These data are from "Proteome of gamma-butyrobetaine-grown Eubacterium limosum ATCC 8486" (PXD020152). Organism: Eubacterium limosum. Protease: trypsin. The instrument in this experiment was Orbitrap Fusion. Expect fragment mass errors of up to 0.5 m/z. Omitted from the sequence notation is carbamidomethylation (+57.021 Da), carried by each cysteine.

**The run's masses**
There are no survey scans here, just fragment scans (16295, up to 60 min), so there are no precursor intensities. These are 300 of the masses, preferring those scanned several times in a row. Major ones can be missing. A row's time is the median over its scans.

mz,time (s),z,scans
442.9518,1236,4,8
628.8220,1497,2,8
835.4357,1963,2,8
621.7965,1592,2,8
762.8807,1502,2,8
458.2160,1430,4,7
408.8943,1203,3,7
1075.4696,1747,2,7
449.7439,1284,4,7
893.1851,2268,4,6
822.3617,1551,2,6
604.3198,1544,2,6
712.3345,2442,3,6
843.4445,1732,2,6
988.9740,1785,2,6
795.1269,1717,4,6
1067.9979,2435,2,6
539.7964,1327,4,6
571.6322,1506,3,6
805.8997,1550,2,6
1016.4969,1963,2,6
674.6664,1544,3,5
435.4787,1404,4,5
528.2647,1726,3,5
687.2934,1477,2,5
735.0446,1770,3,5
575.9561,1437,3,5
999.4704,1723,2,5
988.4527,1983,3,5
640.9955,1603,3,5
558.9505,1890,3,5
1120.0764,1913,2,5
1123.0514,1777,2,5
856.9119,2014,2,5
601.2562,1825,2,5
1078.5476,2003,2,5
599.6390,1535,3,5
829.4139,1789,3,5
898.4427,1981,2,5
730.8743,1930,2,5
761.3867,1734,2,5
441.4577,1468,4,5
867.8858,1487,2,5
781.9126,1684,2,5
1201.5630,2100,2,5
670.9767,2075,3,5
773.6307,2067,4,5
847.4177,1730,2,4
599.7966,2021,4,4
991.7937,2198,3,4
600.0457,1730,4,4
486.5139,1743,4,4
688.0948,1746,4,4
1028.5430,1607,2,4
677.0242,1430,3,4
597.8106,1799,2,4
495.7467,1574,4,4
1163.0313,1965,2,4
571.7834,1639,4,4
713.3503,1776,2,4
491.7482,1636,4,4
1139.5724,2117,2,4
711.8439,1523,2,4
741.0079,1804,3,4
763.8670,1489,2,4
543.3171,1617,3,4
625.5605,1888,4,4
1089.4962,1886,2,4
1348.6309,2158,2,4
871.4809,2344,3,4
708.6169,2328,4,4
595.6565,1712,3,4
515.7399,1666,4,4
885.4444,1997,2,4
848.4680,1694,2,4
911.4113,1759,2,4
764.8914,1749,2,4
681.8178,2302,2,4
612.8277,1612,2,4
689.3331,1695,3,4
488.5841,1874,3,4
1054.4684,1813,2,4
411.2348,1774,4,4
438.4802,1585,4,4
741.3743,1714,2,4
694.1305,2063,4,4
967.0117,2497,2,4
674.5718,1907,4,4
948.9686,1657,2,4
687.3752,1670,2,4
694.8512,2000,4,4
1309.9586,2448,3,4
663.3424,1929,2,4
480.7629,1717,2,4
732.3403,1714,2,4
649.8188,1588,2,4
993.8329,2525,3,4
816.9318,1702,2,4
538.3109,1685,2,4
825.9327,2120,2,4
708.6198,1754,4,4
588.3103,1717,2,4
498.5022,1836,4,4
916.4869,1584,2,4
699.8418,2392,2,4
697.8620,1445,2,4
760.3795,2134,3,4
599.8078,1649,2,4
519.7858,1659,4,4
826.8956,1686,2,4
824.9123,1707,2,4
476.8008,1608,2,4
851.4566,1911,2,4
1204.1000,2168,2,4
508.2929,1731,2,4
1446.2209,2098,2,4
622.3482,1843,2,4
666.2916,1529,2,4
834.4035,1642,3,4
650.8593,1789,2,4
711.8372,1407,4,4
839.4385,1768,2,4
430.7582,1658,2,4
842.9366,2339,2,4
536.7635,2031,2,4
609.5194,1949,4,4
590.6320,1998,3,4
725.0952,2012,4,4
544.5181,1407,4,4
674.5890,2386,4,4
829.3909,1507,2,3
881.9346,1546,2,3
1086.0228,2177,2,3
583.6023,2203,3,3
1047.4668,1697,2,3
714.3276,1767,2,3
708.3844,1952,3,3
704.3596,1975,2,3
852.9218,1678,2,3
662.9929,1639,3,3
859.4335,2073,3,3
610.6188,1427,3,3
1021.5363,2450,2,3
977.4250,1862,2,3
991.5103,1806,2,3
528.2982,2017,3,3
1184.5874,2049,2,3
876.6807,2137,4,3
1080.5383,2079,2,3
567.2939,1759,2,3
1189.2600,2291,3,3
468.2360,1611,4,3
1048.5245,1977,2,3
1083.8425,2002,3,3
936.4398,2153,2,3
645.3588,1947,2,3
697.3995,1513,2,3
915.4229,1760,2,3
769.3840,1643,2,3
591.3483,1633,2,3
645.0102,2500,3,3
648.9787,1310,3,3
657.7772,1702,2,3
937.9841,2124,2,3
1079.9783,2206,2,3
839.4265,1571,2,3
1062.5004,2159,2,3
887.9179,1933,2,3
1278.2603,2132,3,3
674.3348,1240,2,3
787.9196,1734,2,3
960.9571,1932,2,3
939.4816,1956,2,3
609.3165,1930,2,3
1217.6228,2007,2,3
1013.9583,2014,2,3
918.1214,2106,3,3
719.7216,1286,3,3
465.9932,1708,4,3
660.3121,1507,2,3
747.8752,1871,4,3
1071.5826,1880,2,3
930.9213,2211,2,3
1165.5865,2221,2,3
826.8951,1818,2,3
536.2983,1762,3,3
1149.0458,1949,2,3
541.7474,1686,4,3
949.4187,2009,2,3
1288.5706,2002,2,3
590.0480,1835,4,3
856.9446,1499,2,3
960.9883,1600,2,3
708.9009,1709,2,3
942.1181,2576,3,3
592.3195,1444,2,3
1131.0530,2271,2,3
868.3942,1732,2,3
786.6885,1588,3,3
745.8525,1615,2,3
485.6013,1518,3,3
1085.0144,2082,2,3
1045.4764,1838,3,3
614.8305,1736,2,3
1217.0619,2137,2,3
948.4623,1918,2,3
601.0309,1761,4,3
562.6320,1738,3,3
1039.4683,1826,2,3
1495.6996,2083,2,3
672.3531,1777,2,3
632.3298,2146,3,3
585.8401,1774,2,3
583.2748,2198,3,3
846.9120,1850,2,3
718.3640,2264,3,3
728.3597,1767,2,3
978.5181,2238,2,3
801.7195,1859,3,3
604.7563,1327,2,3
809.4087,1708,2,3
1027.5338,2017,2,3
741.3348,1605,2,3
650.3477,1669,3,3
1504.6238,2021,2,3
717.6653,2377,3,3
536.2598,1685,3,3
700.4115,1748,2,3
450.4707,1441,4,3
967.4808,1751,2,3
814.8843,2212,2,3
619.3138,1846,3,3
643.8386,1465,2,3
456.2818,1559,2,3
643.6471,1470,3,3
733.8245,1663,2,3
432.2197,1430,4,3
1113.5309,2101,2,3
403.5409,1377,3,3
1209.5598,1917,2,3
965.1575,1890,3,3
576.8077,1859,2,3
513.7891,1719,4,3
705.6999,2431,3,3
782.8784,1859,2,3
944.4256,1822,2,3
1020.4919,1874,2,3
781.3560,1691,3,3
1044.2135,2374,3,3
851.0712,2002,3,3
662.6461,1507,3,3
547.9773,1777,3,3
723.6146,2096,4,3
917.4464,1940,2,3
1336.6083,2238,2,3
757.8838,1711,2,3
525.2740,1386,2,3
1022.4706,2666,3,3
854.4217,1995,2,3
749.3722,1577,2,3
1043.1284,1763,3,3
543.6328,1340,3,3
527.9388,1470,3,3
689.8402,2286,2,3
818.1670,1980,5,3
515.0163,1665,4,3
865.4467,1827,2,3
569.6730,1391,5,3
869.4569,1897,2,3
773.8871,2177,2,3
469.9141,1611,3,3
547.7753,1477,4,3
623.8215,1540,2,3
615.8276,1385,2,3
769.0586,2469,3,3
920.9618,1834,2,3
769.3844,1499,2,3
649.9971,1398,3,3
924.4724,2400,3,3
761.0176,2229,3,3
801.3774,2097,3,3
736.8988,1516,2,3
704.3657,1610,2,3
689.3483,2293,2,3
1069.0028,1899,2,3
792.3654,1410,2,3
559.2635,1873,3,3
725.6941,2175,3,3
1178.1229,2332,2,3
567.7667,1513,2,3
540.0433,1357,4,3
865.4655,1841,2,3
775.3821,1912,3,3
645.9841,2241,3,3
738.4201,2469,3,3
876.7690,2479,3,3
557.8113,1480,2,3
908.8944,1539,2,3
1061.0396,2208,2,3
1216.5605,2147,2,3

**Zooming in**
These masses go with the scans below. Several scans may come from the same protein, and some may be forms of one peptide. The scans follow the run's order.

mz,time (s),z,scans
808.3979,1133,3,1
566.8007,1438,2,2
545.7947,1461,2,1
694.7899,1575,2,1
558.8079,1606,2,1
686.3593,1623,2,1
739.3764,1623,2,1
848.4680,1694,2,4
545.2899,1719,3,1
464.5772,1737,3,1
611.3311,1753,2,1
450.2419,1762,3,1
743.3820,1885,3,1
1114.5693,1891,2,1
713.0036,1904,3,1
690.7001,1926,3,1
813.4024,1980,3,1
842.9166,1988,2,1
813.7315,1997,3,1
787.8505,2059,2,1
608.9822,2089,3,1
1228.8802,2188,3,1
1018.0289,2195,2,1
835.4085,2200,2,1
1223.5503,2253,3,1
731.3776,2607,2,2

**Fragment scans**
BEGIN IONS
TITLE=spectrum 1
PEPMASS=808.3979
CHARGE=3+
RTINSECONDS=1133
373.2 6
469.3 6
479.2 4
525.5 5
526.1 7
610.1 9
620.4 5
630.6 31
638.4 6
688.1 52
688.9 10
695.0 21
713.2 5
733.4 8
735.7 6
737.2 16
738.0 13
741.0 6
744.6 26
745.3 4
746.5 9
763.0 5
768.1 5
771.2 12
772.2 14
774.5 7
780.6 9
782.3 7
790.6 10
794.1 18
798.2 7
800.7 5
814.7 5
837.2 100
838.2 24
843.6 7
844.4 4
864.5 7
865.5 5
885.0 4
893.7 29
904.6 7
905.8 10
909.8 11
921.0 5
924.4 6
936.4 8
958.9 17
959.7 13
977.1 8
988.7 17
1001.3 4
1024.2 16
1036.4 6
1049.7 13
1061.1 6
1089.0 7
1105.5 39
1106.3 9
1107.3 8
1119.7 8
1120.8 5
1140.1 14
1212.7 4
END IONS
Explained peaks:
904.6	y8
630.6	y11 2+ +SHM
688.1	y12 2+ +N[+0.9840]
744.6	y13 2+ +I
837.2	y15 2+ +GQ
893.7	y16 2+ +I
958.9	y17 2+ +M
1105.5	y19 2+ +YE
737.2	y19 3+
638.4	b5
936.4	b8 +IGQ
1049.7	b9 +I
695.0	b12 2+ +N[+0.9840]SH
909.8	b16 2+
733.4	b6-H2O
Peptide: LTYEMIGQIN[+0.9840]SHMSVLEDITK 0.80; else something else 0.20
Source protein: Pyruvate, phosphate dikinase (B2M23_15665, A0AAC9QWD3), if the peptide is right

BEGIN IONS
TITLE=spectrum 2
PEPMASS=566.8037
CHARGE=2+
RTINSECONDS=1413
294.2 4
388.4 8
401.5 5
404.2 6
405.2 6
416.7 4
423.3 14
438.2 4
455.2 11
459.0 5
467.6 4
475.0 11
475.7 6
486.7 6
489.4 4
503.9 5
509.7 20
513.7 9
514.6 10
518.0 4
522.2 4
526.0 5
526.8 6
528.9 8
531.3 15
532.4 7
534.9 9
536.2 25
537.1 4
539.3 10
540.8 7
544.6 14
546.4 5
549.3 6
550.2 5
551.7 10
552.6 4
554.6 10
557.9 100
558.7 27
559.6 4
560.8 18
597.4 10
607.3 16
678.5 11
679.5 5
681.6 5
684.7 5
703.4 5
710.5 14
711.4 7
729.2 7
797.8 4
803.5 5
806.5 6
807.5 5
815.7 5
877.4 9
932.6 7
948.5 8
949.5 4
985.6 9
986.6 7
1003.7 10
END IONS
Explained peaks:
294.2	y2 +M[+15.9949]K
423.3	y3 +E
536.2	y4 +L
607.3	y5 +A
678.5	y6 +A
806.5	y7 +Q
877.4	y8 +A
948.5	y9 +A
475.0	y9 2+
455.2	b5
597.4	b7 +AA
710.5	b8 +L
405.2	y3-H2O
438.2	b5-NH3
557.9	precursor-H2O 2+
537.1	y4 isotope
679.5	y6 isotope
711.4	b8 isotope
949.5	y9 isotope
Peptide: LAAAQAALEM[+15.9949]K 0.99
Source protein: Pyruvate, phosphate dikinase (B2M23_15665, A0AAC9QWD3)

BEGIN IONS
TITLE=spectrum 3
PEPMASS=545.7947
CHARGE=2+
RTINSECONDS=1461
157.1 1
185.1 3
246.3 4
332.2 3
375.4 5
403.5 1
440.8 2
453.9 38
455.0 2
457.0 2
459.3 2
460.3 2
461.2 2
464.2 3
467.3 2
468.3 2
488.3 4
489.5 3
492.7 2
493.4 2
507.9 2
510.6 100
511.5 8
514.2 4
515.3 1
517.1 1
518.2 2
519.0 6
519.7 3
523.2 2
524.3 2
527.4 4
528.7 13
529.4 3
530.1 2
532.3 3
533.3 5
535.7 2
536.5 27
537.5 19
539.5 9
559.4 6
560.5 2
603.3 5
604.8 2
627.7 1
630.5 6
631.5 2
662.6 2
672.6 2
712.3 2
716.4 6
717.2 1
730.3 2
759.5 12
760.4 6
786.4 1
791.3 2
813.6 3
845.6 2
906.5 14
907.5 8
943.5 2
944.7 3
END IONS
Explained peaks:
246.3	y2 +VK
375.4	y3 +E
488.3	y4 +I
559.4	y5 +A
630.5	y6 +A
759.5	y7 +E
906.5	y8 +M[+15.9949]
453.9	y8 2+
510.6	y9 2+ +I
185.1	b2 +AI
332.2	b3 +M[+15.9949]
532.3	b5 +EA
603.3	b6 +A
716.4	b7 +I
845.6	b8 +E
944.7	b9 +V
560.5	y5 isotope
631.5	y6 isotope
717.2	b7 isotope
760.4	y7 isotope
907.5	y8 isotope
Peptide: AIM[+15.9949]EAAIEVK 0.99
Source protein: Pyruvate, phosphate dikinase (B2M23_15665, A0AAC9QWD3)

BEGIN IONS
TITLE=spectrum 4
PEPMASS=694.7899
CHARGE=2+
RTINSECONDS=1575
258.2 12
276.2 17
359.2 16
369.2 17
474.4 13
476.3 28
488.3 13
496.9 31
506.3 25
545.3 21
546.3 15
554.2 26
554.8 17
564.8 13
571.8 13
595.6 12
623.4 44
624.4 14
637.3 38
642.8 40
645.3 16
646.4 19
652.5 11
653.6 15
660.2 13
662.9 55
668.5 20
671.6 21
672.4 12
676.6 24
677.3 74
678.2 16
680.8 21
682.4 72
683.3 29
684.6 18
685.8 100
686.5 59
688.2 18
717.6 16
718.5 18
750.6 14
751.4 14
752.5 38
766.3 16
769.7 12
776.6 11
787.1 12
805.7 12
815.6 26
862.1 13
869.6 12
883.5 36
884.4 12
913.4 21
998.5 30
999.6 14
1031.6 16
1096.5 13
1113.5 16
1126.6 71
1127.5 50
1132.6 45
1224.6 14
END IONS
Explained peaks:
276.2	y2 +EK
476.3	y4 +TV
623.4	y5 +F
752.5	y6 +E
883.5	y7 +M
998.5	y8 +D
1126.6	y9 +Q
506.3	b4
766.3	b6 +ME
913.4	b7 +F
1113.5	b9 +TV
258.2	y2-H2O
488.3	b4-H2O
1096.5	b9-NH3
1224.6	b10-H2O
637.3	b5 or y10 2+
685.8	precursor-H2O 2+
624.4	y5 isotope
884.4	y7 isotope
999.6	y8 isotope
1127.5	y9 isotope
Peptide: DM[+15.9949]QDMEFTVEK 0.99
Source protein: Pyruvate, phosphate dikinase (B2M23_15665, A0AAC9QWD3)

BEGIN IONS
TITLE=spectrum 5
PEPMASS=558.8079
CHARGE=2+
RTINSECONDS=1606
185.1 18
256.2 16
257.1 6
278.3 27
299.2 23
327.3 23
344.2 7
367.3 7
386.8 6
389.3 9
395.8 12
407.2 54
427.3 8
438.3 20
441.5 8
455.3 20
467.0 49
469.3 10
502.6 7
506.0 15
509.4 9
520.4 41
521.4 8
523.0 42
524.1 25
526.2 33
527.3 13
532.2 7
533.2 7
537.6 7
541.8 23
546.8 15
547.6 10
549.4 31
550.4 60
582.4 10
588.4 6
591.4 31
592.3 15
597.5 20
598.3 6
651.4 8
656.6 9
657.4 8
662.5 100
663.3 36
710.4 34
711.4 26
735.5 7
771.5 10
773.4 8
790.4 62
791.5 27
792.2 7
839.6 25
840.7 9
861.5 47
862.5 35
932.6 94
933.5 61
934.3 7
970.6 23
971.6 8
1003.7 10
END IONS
Compared with scan 2, this peptide measures about 15.99 Da lighter. The peaks in common include scan 2's b5, b7 and b8. Moved by the same mass: scan 2's y2 to 278.3, y3 to 407.2, y4 to 520.4, y5 to 591.4, y6 to 662.5.
Explained peaks:
278.3	y2 +MK
407.2	y3 +E
520.4	y4 +L
591.4	y5 +A
662.5	y6 +A
790.4	y7 +Q
395.8	y7 2+
861.5	y8 +A
932.6	y9 +A
467.0	y9 2+
1003.7	y10 +A
502.6	y10 2+
185.1	b2 +LA
256.2	b3 +A
327.3	b4 +A
455.3	b5 +Q
526.2	b6 +A
597.5	b7 +A
710.4	b8 +L
839.6	b9 +E
970.6	b10 +M
389.3	y3-H2O
773.4	y7-NH3
386.8	y7-H2O 2+
438.3	b5-NH3
509.4	b6-NH3
427.3	a5
521.4	y4 isotope
527.3	b6 isotope
592.3	y5 isotope
663.3	y6 isotope
791.5	y7 isotope
840.7	b9 isotope
933.5	y9 isotope
971.6	b10 isotope
Peptide: LAAAQAALEMK 0.99
Source protein: Pyruvate, phosphate dikinase (B2M23_15665, A0AAC9QWD3)

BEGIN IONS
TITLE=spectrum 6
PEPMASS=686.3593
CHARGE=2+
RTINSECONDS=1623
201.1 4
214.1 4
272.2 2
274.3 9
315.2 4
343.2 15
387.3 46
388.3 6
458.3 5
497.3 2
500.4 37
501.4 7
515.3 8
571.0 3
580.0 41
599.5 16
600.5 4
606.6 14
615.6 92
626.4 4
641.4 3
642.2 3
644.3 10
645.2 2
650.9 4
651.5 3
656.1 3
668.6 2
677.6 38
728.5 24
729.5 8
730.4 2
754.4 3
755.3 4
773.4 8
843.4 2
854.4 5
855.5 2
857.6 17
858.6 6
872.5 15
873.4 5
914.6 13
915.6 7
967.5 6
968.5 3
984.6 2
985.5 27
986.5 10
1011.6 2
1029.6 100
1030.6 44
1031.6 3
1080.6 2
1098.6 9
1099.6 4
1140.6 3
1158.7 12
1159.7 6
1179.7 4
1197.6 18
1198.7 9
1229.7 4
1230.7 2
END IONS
Explained peaks:
274.3	y2 +VR
387.3	y3 +L
500.4	y4 +I
599.5	y5 +V
728.5	y6 +E
857.6	y7 +E
914.6	y8 +G
1029.6	y9 +N[+0.9840]
1158.7	y10 +E
580.0	y10 2+
1229.7	y11 +A
615.6	y11 2+
650.9	y12 2+ +A
214.1	b3 +AAA
343.2	b4 +E
458.3	b5 +N[+0.9840]
515.3	b6 +G
644.3	b7 +E
773.4	b8 +E
872.5	b9 +V
985.5	b10 +I
1098.6	b11 +L
1197.6	b12 +V
1011.6	y9-H2O
1140.6	y10-H2O
606.6	y11-H2O 2+
497.3	b6-H2O
626.4	b7-H2O
755.3	b8-H2O
854.4	b9-H2O
967.5	b10-H2O
1080.6	b11-H2O
1179.7	b12-H2O
315.2	a4
677.6	precursor-H2O 2+
388.3	y3 isotope
501.4	y4 isotope
600.5	y5 isotope
645.2	b7 isotope
729.5	y6 isotope
858.6	y7 isotope
873.4	b9 isotope
915.6	y8 isotope
986.5	b10 isotope
1030.6	y9 isotope
1099.6	b11 isotope
1159.7	y10 isotope
1198.7	b12 isotope
1230.7	y11 isotope
Peptide: AAAEN[+0.9840]GEEVILVR 0.99
Source protein: Pyruvate, phosphate dikinase (B2M23_15665, A0AAC9QWD3)

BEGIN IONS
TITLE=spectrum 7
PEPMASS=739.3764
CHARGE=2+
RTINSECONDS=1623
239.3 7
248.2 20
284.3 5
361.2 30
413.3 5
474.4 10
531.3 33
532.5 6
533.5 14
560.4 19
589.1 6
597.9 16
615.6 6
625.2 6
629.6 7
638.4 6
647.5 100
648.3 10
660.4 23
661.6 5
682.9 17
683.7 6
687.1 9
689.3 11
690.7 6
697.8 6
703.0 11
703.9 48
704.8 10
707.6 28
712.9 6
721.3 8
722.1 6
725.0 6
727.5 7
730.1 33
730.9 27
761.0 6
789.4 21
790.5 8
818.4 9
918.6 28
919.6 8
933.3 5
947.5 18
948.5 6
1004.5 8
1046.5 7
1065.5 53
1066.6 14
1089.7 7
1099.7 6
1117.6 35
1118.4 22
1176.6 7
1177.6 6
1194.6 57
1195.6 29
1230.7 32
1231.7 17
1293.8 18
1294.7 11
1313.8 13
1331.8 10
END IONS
Explained peaks:
248.2	y2 +TK
361.2	y3 +I
474.4	y4 +L
531.3	y5 +G
660.4	y6 +E
789.4	y7 +E
918.6	y8 +E
1065.5	y9 +M[+15.9949]
533.5	y9 2+
1194.6	y10 +E
597.9	y10 2+
1293.8	y11 +V
647.5	y11 2+
682.9	y12 2+ +A
284.3	b3 +IAV
413.3	b4 +E
560.4	b5 +M[+15.9949]
689.3	b6 +E
818.4	b7 +E
947.5	b8 +E
1004.5	b9 +G
1117.6	b10 +L
1230.7	b11 +I
1331.8	b12 +T
1176.6	y10-H2O
638.4	y11-H2O 2+
1099.7	b10-H2O
1313.8	b12-H2O
1089.7	a10
730.1	precursor-H2O 2+
661.6	y6 isotope
790.5	y7 isotope
919.6	y8 isotope
948.5	b8 isotope
1066.6	y9 isotope
1118.4	b10 isotope
1195.6	y10 isotope
1231.7	b11 isotope
1294.7	y11 isotope
Peptide: IAVEM[+15.9949]EEEGLITK 0.99
Source protein: Pyruvate, phosphate dikinase (B2M23_15665, A0AAC9QWD3)

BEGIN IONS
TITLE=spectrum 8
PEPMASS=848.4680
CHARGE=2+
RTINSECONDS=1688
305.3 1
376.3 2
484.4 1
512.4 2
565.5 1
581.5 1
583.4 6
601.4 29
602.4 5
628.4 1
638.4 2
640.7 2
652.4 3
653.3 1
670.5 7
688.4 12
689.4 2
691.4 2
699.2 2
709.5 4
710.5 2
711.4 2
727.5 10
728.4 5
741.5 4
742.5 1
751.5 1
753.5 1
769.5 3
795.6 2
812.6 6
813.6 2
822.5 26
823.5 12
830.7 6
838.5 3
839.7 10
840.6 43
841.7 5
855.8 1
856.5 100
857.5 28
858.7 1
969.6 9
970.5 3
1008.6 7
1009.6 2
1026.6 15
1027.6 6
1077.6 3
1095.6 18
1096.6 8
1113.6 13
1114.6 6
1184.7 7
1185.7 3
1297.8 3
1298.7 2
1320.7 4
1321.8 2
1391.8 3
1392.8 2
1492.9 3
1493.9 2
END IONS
Explained peaks:
376.3	y4
601.4	y7 +PGA
688.4	y8 +S
856.5	y10 +PA
969.6	y11 +L
1026.6	y12 +G
1113.6	y13 +S
1184.7	y14 +A
1297.8	y15 +L
512.4	b5
670.5	b7 +AS
727.5	b8 +G
840.6	b9 +L
1095.6	b12 +PAS
1320.7	b15 +PGA
1391.8	b16 +A
1492.9	b17 +T
741.5	y9-H2O
838.5	y10-H2O
652.4	b7-H2O
709.5	b8-H2O
822.5	b9-H2O
1077.6	b12-H2O
812.6	a9
839.7	precursor-H2O 2+
602.4	y7 isotope
653.3	b7-H2O isotope
689.4	y8 isotope
710.5	b8-H2O isotope
728.4	b8 isotope
823.5	b9-H2O isotope
841.7	b9 isotope
857.5	y10 isotope
970.5	y11 isotope
1027.6	y12 isotope
1114.6	y13 isotope
1185.7	y14 isotope
1298.7	y15 isotope
1321.8	b15 isotope
1392.8	b16 isotope
1493.9	b17 isotope
Peptide: EAVVLASGLPASPGAATGK 0.99
Source protein: Pyruvate, phosphate dikinase (B2M23_15665, A0AAC9QWD3)

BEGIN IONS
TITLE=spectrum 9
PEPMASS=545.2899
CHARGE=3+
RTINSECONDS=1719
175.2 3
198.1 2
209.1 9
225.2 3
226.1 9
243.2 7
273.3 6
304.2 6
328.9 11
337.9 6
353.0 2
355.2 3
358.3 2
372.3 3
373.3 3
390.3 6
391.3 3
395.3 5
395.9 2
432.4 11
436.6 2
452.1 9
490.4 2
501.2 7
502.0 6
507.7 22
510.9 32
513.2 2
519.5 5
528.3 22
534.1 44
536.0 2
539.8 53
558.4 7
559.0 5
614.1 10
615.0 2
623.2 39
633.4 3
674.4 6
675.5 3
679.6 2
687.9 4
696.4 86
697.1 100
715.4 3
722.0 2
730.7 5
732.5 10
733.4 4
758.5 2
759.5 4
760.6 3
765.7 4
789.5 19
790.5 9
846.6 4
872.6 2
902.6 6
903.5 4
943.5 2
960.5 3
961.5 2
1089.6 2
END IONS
Explained peaks:
175.2	y1 +R
304.2	y2 +E
432.4	y3 +K
674.4	y5 +EI
789.5	y6 +D
395.3	y6 2+
902.6	y7 +L
452.1	y7 2+
558.4	y9 2+ +NV
623.2	y10 2+ +E
696.4	y11 2+ +F
507.7	y12 3+ +K
243.2	b2 +NK
390.3	b3 +F
519.5	b4 +E
633.4	b5 +N
732.5	b6 +V
960.5	b8 +LD
1089.6	b9 +E
730.7	b12 2+ +IKE
528.3	y4-NH3
614.1	y10-H2O 2+
225.2	b2-H2O
226.1	b2-NH3
372.3	b3-H2O
373.3	b3-NH3
715.4	b6-NH3
943.5	b8-NH3
328.9	y8-H2O 3+ or y5-H2O 2+
675.5	y5 isotope
733.4	b6 isotope
790.5	y6 isotope
903.5	y7 isotope
961.5	b8 isotope
Peptide: NKFENVLDEIKER 0.99
Source protein: Pyruvate, phosphate dikinase (B2M23_15665, A0AAC9QWD3)

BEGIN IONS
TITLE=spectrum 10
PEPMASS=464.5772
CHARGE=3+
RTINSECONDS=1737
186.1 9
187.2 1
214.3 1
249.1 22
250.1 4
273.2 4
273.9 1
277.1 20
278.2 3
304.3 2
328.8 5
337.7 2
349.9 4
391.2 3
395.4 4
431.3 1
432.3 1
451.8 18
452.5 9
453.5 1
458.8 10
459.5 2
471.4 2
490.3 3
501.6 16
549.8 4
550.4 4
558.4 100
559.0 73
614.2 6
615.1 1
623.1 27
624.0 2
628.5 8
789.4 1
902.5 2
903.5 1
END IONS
Compared with scan 9, this peptide measures about 242.14 Da lighter. Recurring here: scan 9's y6, y6 2+, y7, y7 2+, y9 2+ and y10 2+. Shifted by that mass: that scan's b4 to 277.1 (b2 here), b5 to 391.2 (b3 here), b6 to 490.3 (b4 here).
Explained peaks:
273.2	y4 2+
789.4	y6 +DE
395.4	y6 2+
902.5	y7 +L
451.8	y7 2+
501.6	y8 2+ +V
558.4	y9 2+ +N
623.1	y10 2+ +E
277.1	b2 +FE
391.2	b3 +N
490.3	b4 +V
249.1	a2
458.8	precursor-H2O 3+
903.5	y7 isotope
Peptide: FENVLDEIKER 0.99
Source protein: Pyruvate, phosphate dikinase (B2M23_15665, A0AAC9QWD3)

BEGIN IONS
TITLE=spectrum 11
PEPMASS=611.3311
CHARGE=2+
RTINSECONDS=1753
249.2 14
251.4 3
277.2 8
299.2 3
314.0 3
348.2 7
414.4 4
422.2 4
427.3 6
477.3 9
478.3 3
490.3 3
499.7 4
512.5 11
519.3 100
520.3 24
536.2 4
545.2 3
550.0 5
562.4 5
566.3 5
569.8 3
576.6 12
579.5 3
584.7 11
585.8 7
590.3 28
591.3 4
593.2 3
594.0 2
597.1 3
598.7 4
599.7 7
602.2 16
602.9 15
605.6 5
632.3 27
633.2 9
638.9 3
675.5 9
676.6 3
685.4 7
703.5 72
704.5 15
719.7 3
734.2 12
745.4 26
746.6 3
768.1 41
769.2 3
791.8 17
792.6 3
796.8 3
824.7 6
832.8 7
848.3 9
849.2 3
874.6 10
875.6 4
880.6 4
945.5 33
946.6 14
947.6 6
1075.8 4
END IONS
Explained peaks:
422.2	y3 +M[+15.9949]QK
519.3	y4 +P
632.3	y5 +L
745.4	y6 +L
874.6	y7 +E
945.5	y8 +A
277.2	b2 +YL
348.2	b3 +A
477.3	b4 +E
590.3	b5 +L
703.5	b6 +L
947.6	b8 +PM[+15.9949]
685.4	b6-H2O
249.2	a2
562.4	a5
675.5	a6
478.3	b4 isotope
520.3	y4 isotope
591.3	b5 isotope
633.2	y5 isotope
704.5	b6 isotope
746.6	y6 isotope
875.6	y7 isotope
946.6	y8 isotope
Peptide: YLAELLPM[+15.9949]QK 0.99
Source protein: Pyruvate, phosphate dikinase (B2M23_15665, A0AAC9QWD3)

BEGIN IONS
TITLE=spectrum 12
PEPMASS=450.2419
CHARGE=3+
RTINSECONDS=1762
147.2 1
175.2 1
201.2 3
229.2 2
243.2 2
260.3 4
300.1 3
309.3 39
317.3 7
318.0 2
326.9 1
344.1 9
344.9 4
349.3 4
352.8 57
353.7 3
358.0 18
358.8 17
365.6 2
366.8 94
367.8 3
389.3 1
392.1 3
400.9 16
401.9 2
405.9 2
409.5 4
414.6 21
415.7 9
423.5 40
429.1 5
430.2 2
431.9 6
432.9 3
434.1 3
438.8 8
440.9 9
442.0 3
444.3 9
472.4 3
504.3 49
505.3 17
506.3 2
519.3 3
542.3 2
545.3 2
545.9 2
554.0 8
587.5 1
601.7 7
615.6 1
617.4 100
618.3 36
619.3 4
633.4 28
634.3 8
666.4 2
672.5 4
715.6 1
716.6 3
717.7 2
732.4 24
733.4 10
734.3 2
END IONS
Compared with scan 9, this peptide measures about 285.14 Da lighter. Recurring here: that scan's b4, b5 and b6. Shifted by that mass, divided by the ion's charge: scan 9's y6 to 504.3 (y4 here), y7 to 617.4 (y5 here), y7 2+ to 309.3 (y5 2+ here), y11 2+ to 554.0 (y9 2+ here).
Explained peaks:
504.3	y4
617.4	y5 +L
309.3	y5 2+
716.6	y6 +V
554.0	y9 2+ +FEN
519.3	b4
633.4	b5 +N
317.3	b5 2+
732.4	b6 +V
366.8	b6 2+
423.5	b7 2+ +L
414.6	b7-H2O 2+ or b7-NH3 2+
444.3	precursor-H2O 3+
505.3	y4 isotope
618.3	y5 isotope
634.3	b5 isotope
717.7	y6 isotope
733.4	b6 isotope
Peptide: NKFENVLDEIK 0.99
Source protein: Pyruvate, phosphate dikinase (B2M23_15665, A0AAC9QWD3)

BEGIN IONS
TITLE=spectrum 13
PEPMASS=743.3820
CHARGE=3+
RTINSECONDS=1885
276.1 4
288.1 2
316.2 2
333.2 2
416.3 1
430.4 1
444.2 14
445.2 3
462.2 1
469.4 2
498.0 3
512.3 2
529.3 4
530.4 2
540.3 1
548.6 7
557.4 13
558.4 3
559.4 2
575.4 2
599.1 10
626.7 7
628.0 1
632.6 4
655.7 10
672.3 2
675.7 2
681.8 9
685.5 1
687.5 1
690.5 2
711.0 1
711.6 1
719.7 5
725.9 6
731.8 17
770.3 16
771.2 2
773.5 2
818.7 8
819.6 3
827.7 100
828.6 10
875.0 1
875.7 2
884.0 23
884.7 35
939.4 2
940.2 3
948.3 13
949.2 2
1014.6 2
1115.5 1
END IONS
Explained peaks:
469.4	y8 2+
498.0	y9 2+ +G
548.6	y10 2+ +T
599.1	y11 2+ +T
655.7	y12 2+ +L
719.7	y13 2+ +Q
770.3	y14 2+ +T
827.7	y15 2+ +D
884.0	y16 2+ +I
948.3	y17 2+ +Q
632.6	y17 3+
681.8	y18 3+ +F
575.4	b5
316.2	b3-H2O
444.2	b4-H2O
557.4	b5-H2O
1014.6	b9-H2O
818.7	y15-H2O 2+ or y15-NH3 2+
558.4	b5-H2O isotope
Peptide: EGFQIDTQLTTGHLQEVVGR 0.99
Source protein: Pyruvate, phosphate dikinase (B2M23_15665, A0AAC9QWD3)

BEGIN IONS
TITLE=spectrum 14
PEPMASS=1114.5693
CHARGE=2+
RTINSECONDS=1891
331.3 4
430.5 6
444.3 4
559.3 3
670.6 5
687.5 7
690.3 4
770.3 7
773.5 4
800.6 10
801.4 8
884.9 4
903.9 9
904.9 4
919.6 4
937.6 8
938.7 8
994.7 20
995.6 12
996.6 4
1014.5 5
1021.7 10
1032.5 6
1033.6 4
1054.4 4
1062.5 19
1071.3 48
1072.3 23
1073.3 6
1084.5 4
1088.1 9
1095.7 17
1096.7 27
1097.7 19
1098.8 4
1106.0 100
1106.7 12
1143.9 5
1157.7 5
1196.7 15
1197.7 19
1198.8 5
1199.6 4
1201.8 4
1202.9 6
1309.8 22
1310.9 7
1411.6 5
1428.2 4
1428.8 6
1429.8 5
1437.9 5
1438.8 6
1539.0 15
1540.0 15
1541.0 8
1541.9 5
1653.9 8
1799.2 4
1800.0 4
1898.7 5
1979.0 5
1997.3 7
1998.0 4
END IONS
Explained peaks:
331.3	y3 +VGR
430.5	y4 +V
559.3	y5 +E
687.5	y6 +Q
800.6	y7 +L
937.6	y8 +H
994.7	y9 +G
1095.7	y10 +T
1196.7	y11 +T
1309.8	y12 +L
1437.9	y13 +Q
1539.0	y14 +T
1653.9	y15 +D
1021.7	y18 2+ +FQI
690.3	b6
1032.5	b9 +TQL
1428.8	b13
1541.9	b14 +L
1997.3	b18
670.6	y6-NH3
444.3	b4-H2O
773.5	b7-H2O
1014.5	b9-H2O
1411.6	b13-NH3
1979.0	b18-H2O
1106.0	precursor-H2O 2+
995.6	y9 isotope
1033.6	b9 isotope
1310.9	y12 isotope
1429.8	b13 isotope
1540.0	y14 isotope
Peptide: EGFQIDTQLTTGHLQEVVGR 0.99
Source protein: Pyruvate, phosphate dikinase (B2M23_15665, A0AAC9QWD3)

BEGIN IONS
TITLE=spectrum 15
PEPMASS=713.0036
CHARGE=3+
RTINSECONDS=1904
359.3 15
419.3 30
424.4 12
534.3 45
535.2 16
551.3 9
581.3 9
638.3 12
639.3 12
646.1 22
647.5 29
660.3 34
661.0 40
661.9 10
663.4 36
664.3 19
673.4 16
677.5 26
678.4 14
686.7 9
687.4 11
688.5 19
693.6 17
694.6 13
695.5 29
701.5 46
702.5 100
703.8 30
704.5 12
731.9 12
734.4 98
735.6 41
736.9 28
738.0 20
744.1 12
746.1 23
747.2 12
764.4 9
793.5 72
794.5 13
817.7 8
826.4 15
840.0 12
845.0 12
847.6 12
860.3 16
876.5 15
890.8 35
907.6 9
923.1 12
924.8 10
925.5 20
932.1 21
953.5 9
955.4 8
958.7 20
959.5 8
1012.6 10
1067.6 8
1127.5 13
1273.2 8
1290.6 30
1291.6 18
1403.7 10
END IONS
Explained peaks:
419.3	y5
534.3	y6 +D
647.5	y7 +L
734.4	y8 +S
847.6	y9 +I
424.4	y9 2+
663.4	b6
826.4	b7 +Y
955.4	b8 +E
1012.6	b9 +G
1127.5	b10 +D
1290.6	b11 +Y
646.1	b11 2+
1403.7	b12 +I
702.5	b12 2+
746.1	b13 2+ +S
860.3	b15 2+ +LD
693.6	b12-H2O 2+
736.9	b13-H2O 2+
793.5	b14-H2O 2+
923.1	b17-H2O 2+
958.7	b18-H2O 2+
535.2	y6 isotope
664.3	b6 isotope
735.6	y8 isotope
1291.6	b11 isotope
Peptide: VGTEYIYEGDYISLDGSAGK 0.99
Source protein: Pyruvate, phosphate dikinase (B2M23_15665, A0AAC9QWD3)

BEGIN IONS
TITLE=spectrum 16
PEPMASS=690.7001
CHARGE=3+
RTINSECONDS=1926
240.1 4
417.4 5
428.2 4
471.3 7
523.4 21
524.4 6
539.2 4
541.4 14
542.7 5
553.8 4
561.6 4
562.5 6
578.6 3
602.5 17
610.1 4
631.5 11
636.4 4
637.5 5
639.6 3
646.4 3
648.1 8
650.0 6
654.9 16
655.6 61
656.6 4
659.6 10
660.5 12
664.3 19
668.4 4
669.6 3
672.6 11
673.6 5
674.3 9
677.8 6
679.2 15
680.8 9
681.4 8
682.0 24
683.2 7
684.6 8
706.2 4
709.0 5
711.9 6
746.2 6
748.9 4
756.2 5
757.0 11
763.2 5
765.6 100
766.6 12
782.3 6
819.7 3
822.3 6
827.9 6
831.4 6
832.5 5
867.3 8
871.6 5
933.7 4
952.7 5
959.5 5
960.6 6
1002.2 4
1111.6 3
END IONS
Explained peaks:
417.4	y5
631.5	y7 +DV
831.4	y9 +SI
959.5	y10 +Q
553.8	y11 2+ +F
602.5	y12 2+ +P
659.6	y13 2+ +D
765.6	y15 2+ +PN
648.1	y19 3+
428.2	b4
541.4	b5 +L
867.3	b8 +PND
1111.6	b10 +PF
664.3	b12 2+ +QS
523.4	b5-H2O
654.9	b12-H2O 2+
524.4	b5-H2O isotope
Peptide: EKGILPNDPFQSIDVGGVGK 0.99
Source protein: Pyruvate, phosphate dikinase (B2M23_15665, A0AAC9QWD3)

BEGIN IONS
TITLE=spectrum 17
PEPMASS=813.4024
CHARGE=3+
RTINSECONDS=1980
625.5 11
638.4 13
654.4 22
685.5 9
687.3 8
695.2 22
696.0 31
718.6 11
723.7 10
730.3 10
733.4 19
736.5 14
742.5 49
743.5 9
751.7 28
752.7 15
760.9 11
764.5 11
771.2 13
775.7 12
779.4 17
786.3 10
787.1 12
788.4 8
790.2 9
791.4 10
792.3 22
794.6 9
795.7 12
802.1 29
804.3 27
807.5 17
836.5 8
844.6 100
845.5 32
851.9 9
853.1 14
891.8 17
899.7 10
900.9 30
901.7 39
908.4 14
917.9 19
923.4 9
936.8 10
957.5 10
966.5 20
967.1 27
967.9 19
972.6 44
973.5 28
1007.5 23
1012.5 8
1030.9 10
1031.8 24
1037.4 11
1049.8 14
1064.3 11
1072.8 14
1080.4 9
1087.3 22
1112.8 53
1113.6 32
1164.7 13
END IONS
Explained peaks:
844.6	y15 2+
900.9	y16 2+ +I
966.5	y17 2+ +M
1112.8	y19 2+ +YE
742.5	y19 3+
638.4	y11 2+ or b5
Peptide: LTYEMIGQINSHM[+15.9949]SVLEDITK 0.90
Source protein: Pyruvate, phosphate dikinase (B2M23_15665, A0AAC9QWD3)

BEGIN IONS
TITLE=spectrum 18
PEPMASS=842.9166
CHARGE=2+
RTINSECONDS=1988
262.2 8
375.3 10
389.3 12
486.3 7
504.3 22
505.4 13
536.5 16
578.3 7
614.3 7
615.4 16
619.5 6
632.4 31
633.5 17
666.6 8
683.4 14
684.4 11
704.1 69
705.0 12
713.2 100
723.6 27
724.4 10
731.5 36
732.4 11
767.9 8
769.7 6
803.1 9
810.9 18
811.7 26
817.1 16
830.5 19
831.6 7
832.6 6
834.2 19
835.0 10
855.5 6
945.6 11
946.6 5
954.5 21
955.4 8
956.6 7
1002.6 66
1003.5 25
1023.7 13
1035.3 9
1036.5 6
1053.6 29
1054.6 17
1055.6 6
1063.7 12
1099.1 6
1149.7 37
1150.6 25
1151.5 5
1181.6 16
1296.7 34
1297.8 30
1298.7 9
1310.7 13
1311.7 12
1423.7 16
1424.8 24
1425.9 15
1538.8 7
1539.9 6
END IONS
Explained peaks:
262.2	y2 +DK
375.3	y3 +I
504.3	y4 +E
632.4	y5 +Q
731.5	y6 +V
830.5	y7 +V
945.6	y8 +D
1002.6	y9 +G
1149.7	y10 +F
1296.7	y11 +M[+15.9949]
1424.8	y12 +Q
713.2	y12 2+
769.7	y13 2+ +I
389.3	b3 +FIQ
536.5	b4 +M[+15.9949]
683.4	b5 +F
855.5	b7 +GD
954.5	b8 +V
1053.6	b9 +V
1181.6	b10 +Q
1310.7	b11 +E
1423.7	b12 +I
1538.8	b13 +D
486.3	y4-H2O
614.3	y5-H2O
615.4	y5-NH3
704.1	y12-H2O 2+
1036.5	b9-NH3
834.2	precursor-H2O 2+
633.5	y5 isotope
732.4	y6 isotope
831.6	y7 isotope
946.6	y8 isotope
955.4	b8 isotope
1003.5	y9 isotope
1054.6	b9 isotope
1150.6	y10 isotope
1297.8	y11 isotope
1311.7	b11 isotope
1425.9	y12 isotope
1539.9	b13 isotope
Peptide: FIQM[+15.9949]FGDVVQEIDK 0.99
Source protein: Pyruvate, phosphate dikinase (B2M23_15665, A0AAC9QWD3)

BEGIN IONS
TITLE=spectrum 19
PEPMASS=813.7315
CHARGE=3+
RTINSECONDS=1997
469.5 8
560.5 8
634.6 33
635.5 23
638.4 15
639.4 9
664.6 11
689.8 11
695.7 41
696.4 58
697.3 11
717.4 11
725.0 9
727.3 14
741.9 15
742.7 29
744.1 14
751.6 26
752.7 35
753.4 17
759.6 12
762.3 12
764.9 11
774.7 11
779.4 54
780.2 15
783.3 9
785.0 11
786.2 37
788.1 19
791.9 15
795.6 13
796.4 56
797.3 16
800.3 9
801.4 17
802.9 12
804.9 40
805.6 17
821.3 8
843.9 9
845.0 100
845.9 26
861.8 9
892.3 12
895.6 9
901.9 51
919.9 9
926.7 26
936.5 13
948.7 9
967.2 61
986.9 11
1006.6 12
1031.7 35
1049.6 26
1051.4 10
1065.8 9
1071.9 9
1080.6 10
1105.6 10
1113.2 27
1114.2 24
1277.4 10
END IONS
Explained peaks:
1051.4	y9
695.7	y12 2+ +N[+0.9840]SH
752.7	y13 2+ +I
845.0	y15 2+ +GQ
901.9	y16 2+ +I
967.2	y17 2+ +M
1031.7	y18 2+ +E
1113.2	y19 2+ +Y
936.5	b8
1049.6	b9 +I
861.8	b15 2+
638.4	y11 2+ or b5
Peptide: LTYEMIGQIN[+0.9840]SHM[+15.9949]SVLEDITK 0.80; else something else 0.20
Source protein: Pyruvate, phosphate dikinase (B2M23_15665, A0AAC9QWD3), if the peptide is right

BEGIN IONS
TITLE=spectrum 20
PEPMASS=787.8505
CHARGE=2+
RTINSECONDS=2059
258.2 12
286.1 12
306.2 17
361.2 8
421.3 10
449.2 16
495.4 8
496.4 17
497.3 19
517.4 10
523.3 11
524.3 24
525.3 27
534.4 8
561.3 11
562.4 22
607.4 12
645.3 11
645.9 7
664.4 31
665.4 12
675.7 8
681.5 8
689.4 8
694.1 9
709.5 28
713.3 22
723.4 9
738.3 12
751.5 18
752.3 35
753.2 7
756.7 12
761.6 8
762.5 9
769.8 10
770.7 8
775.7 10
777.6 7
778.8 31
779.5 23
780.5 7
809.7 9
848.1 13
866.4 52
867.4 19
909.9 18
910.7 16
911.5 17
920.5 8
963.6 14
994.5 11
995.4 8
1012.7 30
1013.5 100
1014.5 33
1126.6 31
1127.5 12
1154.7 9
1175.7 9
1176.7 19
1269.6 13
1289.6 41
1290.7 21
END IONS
Explained peaks:
306.2	y2 +MR
607.4	y5 +N[+0.9840]AD
664.4	y6 +G
866.4	y8 +SD
1013.5	y9 +F
1126.6	y10 +L
1289.6	y11 +Y
645.3	y11 2+
286.1	b2 +WV
449.2	b3 +Y
562.4	b4 +L
709.5	b5 +F
911.5	b7 +SD
1154.7	b10 +GN[+0.9840]A
1269.6	b11 +D
258.2	a2
534.4	a4
681.5	a5
421.3	y3 or a3
778.8	precursor-H2O 2+
665.4	y6 isotope
867.4	y8 isotope
1014.5	y9 isotope
1127.5	y10 isotope
1290.7	y11 isotope
Peptide: WVYLFSDGN[+0.9840]ADMR 0.95
Source protein: Pyruvate, phosphate dikinase (B2M23_15665, A0AAC9QWD3)

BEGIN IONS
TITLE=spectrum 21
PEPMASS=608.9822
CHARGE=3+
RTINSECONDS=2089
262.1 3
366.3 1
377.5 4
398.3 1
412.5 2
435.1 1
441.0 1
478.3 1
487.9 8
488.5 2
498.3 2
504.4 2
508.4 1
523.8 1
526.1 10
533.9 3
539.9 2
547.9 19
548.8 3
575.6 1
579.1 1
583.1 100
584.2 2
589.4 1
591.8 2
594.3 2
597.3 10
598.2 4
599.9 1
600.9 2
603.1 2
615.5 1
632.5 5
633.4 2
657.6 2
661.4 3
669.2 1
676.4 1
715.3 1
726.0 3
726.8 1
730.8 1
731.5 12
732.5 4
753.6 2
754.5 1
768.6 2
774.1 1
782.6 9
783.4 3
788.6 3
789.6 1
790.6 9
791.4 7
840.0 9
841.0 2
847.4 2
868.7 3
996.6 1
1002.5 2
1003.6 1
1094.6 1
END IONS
Explained peaks:
262.1	y2 +DK
731.5	y6
412.5	b6 2+
498.3	b8 2+ +GD
547.9	b9 2+ +V
597.3	b10 2+ +V
661.4	b11 2+ +Q
726.0	b12 2+ +E
782.6	b13 2+ +I
840.0	b14 2+ +D
732.5	y6 isotope
Peptide: RFIQMFGDVVQEIDK 0.99
Source protein: Pyruvate, phosphate dikinase (B2M23_15665, A0AAC9QWD3)

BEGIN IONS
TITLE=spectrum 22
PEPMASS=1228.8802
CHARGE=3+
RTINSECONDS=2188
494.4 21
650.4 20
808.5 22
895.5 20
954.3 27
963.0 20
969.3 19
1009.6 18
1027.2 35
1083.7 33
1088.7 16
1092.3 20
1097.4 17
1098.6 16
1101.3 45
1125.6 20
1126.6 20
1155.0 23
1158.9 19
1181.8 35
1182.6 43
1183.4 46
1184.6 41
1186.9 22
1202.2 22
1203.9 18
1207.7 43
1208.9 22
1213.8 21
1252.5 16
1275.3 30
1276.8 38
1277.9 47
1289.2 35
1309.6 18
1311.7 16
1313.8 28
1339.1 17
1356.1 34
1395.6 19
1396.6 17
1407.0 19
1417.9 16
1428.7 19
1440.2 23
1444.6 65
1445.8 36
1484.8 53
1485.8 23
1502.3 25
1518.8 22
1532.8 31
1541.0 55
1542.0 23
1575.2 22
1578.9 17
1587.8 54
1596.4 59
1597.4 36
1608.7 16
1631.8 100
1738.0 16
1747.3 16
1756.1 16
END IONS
Explained peaks:
494.4	y4
650.4	y6 +GV
808.5	y8 +GT
895.5	y9 +S
1125.6	y11 +DD
1182.6	y12 +G
1313.8	y13 +M
1484.8	y15 +GN
1631.8	y16 +F
1088.7	y21 2+
1309.6	y26 2+
1541.0	y30 2+
954.3	b8
1608.7	b15
1101.3	b20 2+
1186.9	b22 2+ +GN
1252.5	b23 2+ +M
1596.4	b31 2+
1756.1	b34 2+ +AFT
1207.7	b11-H2O
1092.3	b20-H2O 2+
1395.6	b13 or b26 2+
1485.8	y15 isotope
Peptide: DM[+15.9949]NDIPHDIGTAVNVQSMVFGNMGDDSGTGVAFTR 0.98
Source protein: Pyruvate, phosphate dikinase (B2M23_15665, A0AAC9QWD3)

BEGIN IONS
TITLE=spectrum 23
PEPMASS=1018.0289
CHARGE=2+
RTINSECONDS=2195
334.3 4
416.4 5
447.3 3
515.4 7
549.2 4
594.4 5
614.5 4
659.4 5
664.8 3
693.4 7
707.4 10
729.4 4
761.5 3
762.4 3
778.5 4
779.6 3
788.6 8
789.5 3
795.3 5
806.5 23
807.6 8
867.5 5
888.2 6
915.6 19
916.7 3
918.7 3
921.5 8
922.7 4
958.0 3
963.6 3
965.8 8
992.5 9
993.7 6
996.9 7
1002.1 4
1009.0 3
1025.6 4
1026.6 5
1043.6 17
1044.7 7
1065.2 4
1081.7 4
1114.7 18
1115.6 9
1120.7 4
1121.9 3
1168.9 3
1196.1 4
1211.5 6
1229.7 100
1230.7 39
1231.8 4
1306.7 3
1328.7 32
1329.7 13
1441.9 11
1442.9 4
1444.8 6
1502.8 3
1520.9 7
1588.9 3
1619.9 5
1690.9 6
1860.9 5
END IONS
Explained peaks:
416.4	y4
515.4	y5 +V
614.5	y6 +V
729.4	y7 +D
915.6	y9 +GE
1043.6	y10 +Q
1114.7	y11 +A
1229.7	y12 +N[+0.9840]
1328.7	y13 +V
664.8	y13 2+
1441.9	y14 +L
1588.9	y15 +F
888.2	y17 2+ +GE
447.3	b4
594.4	b5 +F
707.4	b6 +L
806.5	b7 +V
921.5	b8 +N[+0.9840]
992.5	b9 +A
1120.7	b10 +Q
1306.7	b12 +GE
1520.9	b14 +DV
1619.9	b15 +V
1690.9	b16 +A
1860.9	b18 +GI
1025.6	y10-H2O
1026.6	y10-NH3
788.6	b7-H2O
1502.8	b14-H2O
778.5	a7
1009.0	precursor-H2O 2+
789.5	b7-H2O isotope
807.6	b7 isotope
916.7	y9 isotope
993.7	b9 isotope
1044.7	y10 isotope
1115.6	y11 isotope
1121.9	b10 isotope
1230.7	y12 isotope
1329.7	y13 isotope
1442.9	y14 isotope
Peptide: LFGEFLVN[+0.9840]AQGEDVVAGIR 0.99
Source protein: Pyruvate, phosphate dikinase (B2M23_15665, A0AAC9QWD3)

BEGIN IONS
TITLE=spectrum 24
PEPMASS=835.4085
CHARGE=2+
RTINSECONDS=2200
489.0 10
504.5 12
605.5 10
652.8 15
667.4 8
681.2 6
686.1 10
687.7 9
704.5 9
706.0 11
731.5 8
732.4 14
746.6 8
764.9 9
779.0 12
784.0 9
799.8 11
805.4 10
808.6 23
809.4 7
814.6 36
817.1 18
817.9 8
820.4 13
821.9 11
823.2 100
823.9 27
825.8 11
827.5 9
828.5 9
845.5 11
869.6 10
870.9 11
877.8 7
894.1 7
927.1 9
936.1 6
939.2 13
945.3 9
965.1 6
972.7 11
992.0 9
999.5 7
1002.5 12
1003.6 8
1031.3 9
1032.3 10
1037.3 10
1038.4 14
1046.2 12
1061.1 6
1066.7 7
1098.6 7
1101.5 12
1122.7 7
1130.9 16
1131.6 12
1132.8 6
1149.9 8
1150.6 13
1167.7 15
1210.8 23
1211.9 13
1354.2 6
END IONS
Explained peaks:
731.5	y6
1002.5	y9 +GDV
1038.4	b9
823.2	b7-NH3
1003.6	y9 isotope
Peptide: FIQ[+0.9840]MFGDVVQEIDK 0.30; else FIQMFGDVVQ[+0.9840]EIDK 0.10; else something else 0.60
Source protein: Pyruvate, phosphate dikinase (B2M23_15665, A0AAC9QWD3), if the peptide is right

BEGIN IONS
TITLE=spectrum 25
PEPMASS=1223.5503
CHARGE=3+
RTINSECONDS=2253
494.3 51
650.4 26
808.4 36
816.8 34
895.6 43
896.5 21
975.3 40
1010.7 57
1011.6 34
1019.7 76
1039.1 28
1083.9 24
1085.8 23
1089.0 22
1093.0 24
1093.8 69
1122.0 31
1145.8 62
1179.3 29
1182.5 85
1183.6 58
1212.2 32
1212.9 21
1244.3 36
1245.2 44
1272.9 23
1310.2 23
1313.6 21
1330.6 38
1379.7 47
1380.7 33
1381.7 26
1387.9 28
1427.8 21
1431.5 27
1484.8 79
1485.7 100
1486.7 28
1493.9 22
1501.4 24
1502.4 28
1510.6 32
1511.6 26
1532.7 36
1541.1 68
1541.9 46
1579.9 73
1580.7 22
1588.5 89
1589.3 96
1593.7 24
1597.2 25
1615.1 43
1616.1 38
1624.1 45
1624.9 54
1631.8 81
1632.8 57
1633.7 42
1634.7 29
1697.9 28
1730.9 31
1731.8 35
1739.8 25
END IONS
Against scan 22, this peptide measures about 15.99 Da lighter. The peaks in common include scan 22's y8, y9, y12, y13, y15, y16, y21 2+ and y30 2+. Shifted by that mass, divided by the ion's charge: scan 22's b20 2+ to 1093.0, b23 2+ to 1244.3, b31 2+ to 1588.5.
Explained peaks:
494.3	y4
650.4	y6 +GV
808.4	y8 +GT
895.6	y9 +S
1182.5	y12 +GDD
1313.6	y13 +M
1427.8	y14 +N
1484.8	y15 +G
1631.8	y16 +F
1730.9	y17 +V
975.3	y19 2+ +SM
1039.1	y20 2+ +Q
1089.0	y21 2+ +V
1145.8	y22 2+ +N
1541.1	y30 2+
1597.2	y31 2+ +I
1379.7	b13
1493.9	b14 +N
1019.7	b19 2+
1093.0	b20 2+ +F
1244.3	b23 2+ +GNM
1272.9	b24 2+ +G
1387.9	b26 2+ +DD
1431.5	b27 2+ +S
1510.6	b29 2+ +GT
1588.5	b31 2+ +GV
1624.1	b32 2+ +A
1501.4	b29-H2O 2+
1010.7	y10 or b19-H2O 2+
896.5	y9 isotope
1183.6	y12 isotope
1380.7	b13 isotope
1632.8	y16 isotope
1731.8	y17 isotope
Peptide: DMNDIPHDIGTAVNVQSMVFGNMGDDSGTGVAFTR 0.99
Source protein: Pyruvate, phosphate dikinase (B2M23_15665, A0AAC9QWD3)

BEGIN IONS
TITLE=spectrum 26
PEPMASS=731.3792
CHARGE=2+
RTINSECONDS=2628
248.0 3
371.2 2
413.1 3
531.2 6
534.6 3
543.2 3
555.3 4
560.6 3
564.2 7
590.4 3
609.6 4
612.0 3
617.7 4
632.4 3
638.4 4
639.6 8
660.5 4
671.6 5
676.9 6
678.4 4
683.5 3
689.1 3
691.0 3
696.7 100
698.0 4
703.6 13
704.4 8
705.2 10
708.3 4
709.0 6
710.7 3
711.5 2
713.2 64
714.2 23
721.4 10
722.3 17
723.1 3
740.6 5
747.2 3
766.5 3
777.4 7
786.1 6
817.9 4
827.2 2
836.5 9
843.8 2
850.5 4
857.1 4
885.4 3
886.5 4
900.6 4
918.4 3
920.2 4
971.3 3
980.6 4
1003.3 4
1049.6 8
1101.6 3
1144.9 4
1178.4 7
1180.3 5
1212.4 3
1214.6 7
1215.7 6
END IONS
Against scan 7, the neutral mass is about 15.99 Da lighter. Recurring here: that scan's b4, y2, y5 and y8. Shifted by that mass: that scan's b10 to 1101.6, b11 to 1214.6, y9 to 1049.6.
Explained peaks:
248.0	y2 +TK
531.2	y5 +GLI
918.4	y8 +EEE
1049.6	y9 +M
413.1	b4
1101.6	b10
1214.6	b11 +I
722.3	precursor-H2O 2+
1215.7	b11 isotope
Peptide: IAVEMEEEGLITK 0.90
Source protein: Pyruvate, phosphate dikinase (B2M23_15665, A0AAC9QWD3)

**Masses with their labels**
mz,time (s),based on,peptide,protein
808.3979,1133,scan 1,LTYEMIGQIN[+0.9840]SHMSVLEDITK (uncertain),"Pyruvate, phosphate dikinase (A0AAC9QWD3), if the peptide is right"
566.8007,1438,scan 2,LAAAQAALEM[+15.9949]K,"Pyruvate, phosphate dikinase (A0AAC9QWD3)"
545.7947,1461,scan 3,AIM[+15.9949]EAAIEVK,"Pyruvate, phosphate dikinase (A0AAC9QWD3)"
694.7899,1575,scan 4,DM[+15.9949]QDMEFTVEK,"Pyruvate, phosphate dikinase (A0AAC9QWD3)"
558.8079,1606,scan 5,LAAAQAALEMK,"Pyruvate, phosphate dikinase (A0AAC9QWD3)"
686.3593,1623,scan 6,AAAEN[+0.9840]GEEVILVR,"Pyruvate, phosphate dikinase (A0AAC9QWD3)"
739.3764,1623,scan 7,IAVEM[+15.9949]EEEGLITK,"Pyruvate, phosphate dikinase (A0AAC9QWD3)"
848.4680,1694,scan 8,EAVVLASGLPASPGAATGK,"Pyruvate, phosphate dikinase (A0AAC9QWD3)"
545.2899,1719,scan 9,NKFENVLDEIKER,"Pyruvate, phosphate dikinase (A0AAC9QWD3)"
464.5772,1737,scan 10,FENVLDEIKER,"Pyruvate, phosphate dikinase (A0AAC9QWD3)"
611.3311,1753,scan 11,YLAELLPM[+15.9949]QK,"Pyruvate, phosphate dikinase (A0AAC9QWD3)"
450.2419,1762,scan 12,NKFENVLDEIK,"Pyruvate, phosphate dikinase (A0AAC9QWD3)"
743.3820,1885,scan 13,EGFQIDTQLTTGHLQEVVGR,"Pyruvate, phosphate dikinase (A0AAC9QWD3)"
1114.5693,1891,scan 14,EGFQIDTQLTTGHLQEVVGR,"Pyruvate, phosphate dikinase (A0AAC9QWD3)"
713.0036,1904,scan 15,VGTEYIYEGDYISLDGSAGK,"Pyruvate, phosphate dikinase (A0AAC9QWD3)"
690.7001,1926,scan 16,EKGILPNDPFQSIDVGGVGK,"Pyruvate, phosphate dikinase (A0AAC9QWD3)"
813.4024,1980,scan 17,LTYEMIGQINSHM[+15.9949]SVLEDITK,"Pyruvate, phosphate dikinase (A0AAC9QWD3)"
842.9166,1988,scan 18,FIQM[+15.9949]FGDVVQEIDK,"Pyruvate, phosphate dikinase (A0AAC9QWD3)"
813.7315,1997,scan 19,LTYEMIGQIN[+0.9840]SHM[+15.9949]SVLEDITK (uncertain),"Pyruvate, phosphate dikinase (A0AAC9QWD3), if the peptide is right"
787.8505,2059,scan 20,WVYLFSDGN[+0.9840]ADMR,"Pyruvate, phosphate dikinase (A0AAC9QWD3)"
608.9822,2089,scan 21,RFIQMFGDVVQEIDK,"Pyruvate, phosphate dikinase (A0AAC9QWD3)"
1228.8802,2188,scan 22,DM[+15.9949]NDIPHDIGTAVNVQSMVFGNMGDDSGTGVAFTR,"Pyruvate, phosphate dikinase (A0AAC9QWD3)"
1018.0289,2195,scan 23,LFGEFLVN[+0.9840]AQGEDVVAGIR,"Pyruvate, phosphate dikinase (A0AAC9QWD3)"
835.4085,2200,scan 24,FIQ[+0.9840]MFGDVVQEIDK (only a guess),"Pyruvate, phosphate dikinase (A0AAC9QWD3), if the peptide is right"
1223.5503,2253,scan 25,DMNDIPHDIGTAVNVQSMVFGNMGDDSGTGVAFTR,"Pyruvate, phosphate dikinase (A0AAC9QWD3)"
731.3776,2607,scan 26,IAVEMEEEGLITK,"Pyruvate, phosphate dikinase (A0AAC9QWD3)"

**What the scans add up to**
- Scans 2, 3, 4, 5, 6, 7, 8, 9, 10, 11, 12, 13, 14, 15, 16, 17, 18, 20, 21, 22, 23, 25 and 26: 19 peptides of Pyruvate, phosphate dikinase (B2M23_15665, A0AAC9QWD3). These scans cover residues 5-17, 57-77, 135-182, 224-258, 267-285, 317-327, 348-360, 387-405, 415-427, 484-503, 589-598, 682-691, 790-809 and 863-873 of its 875 residues. Scans 1, 19 and 24 may belong here too.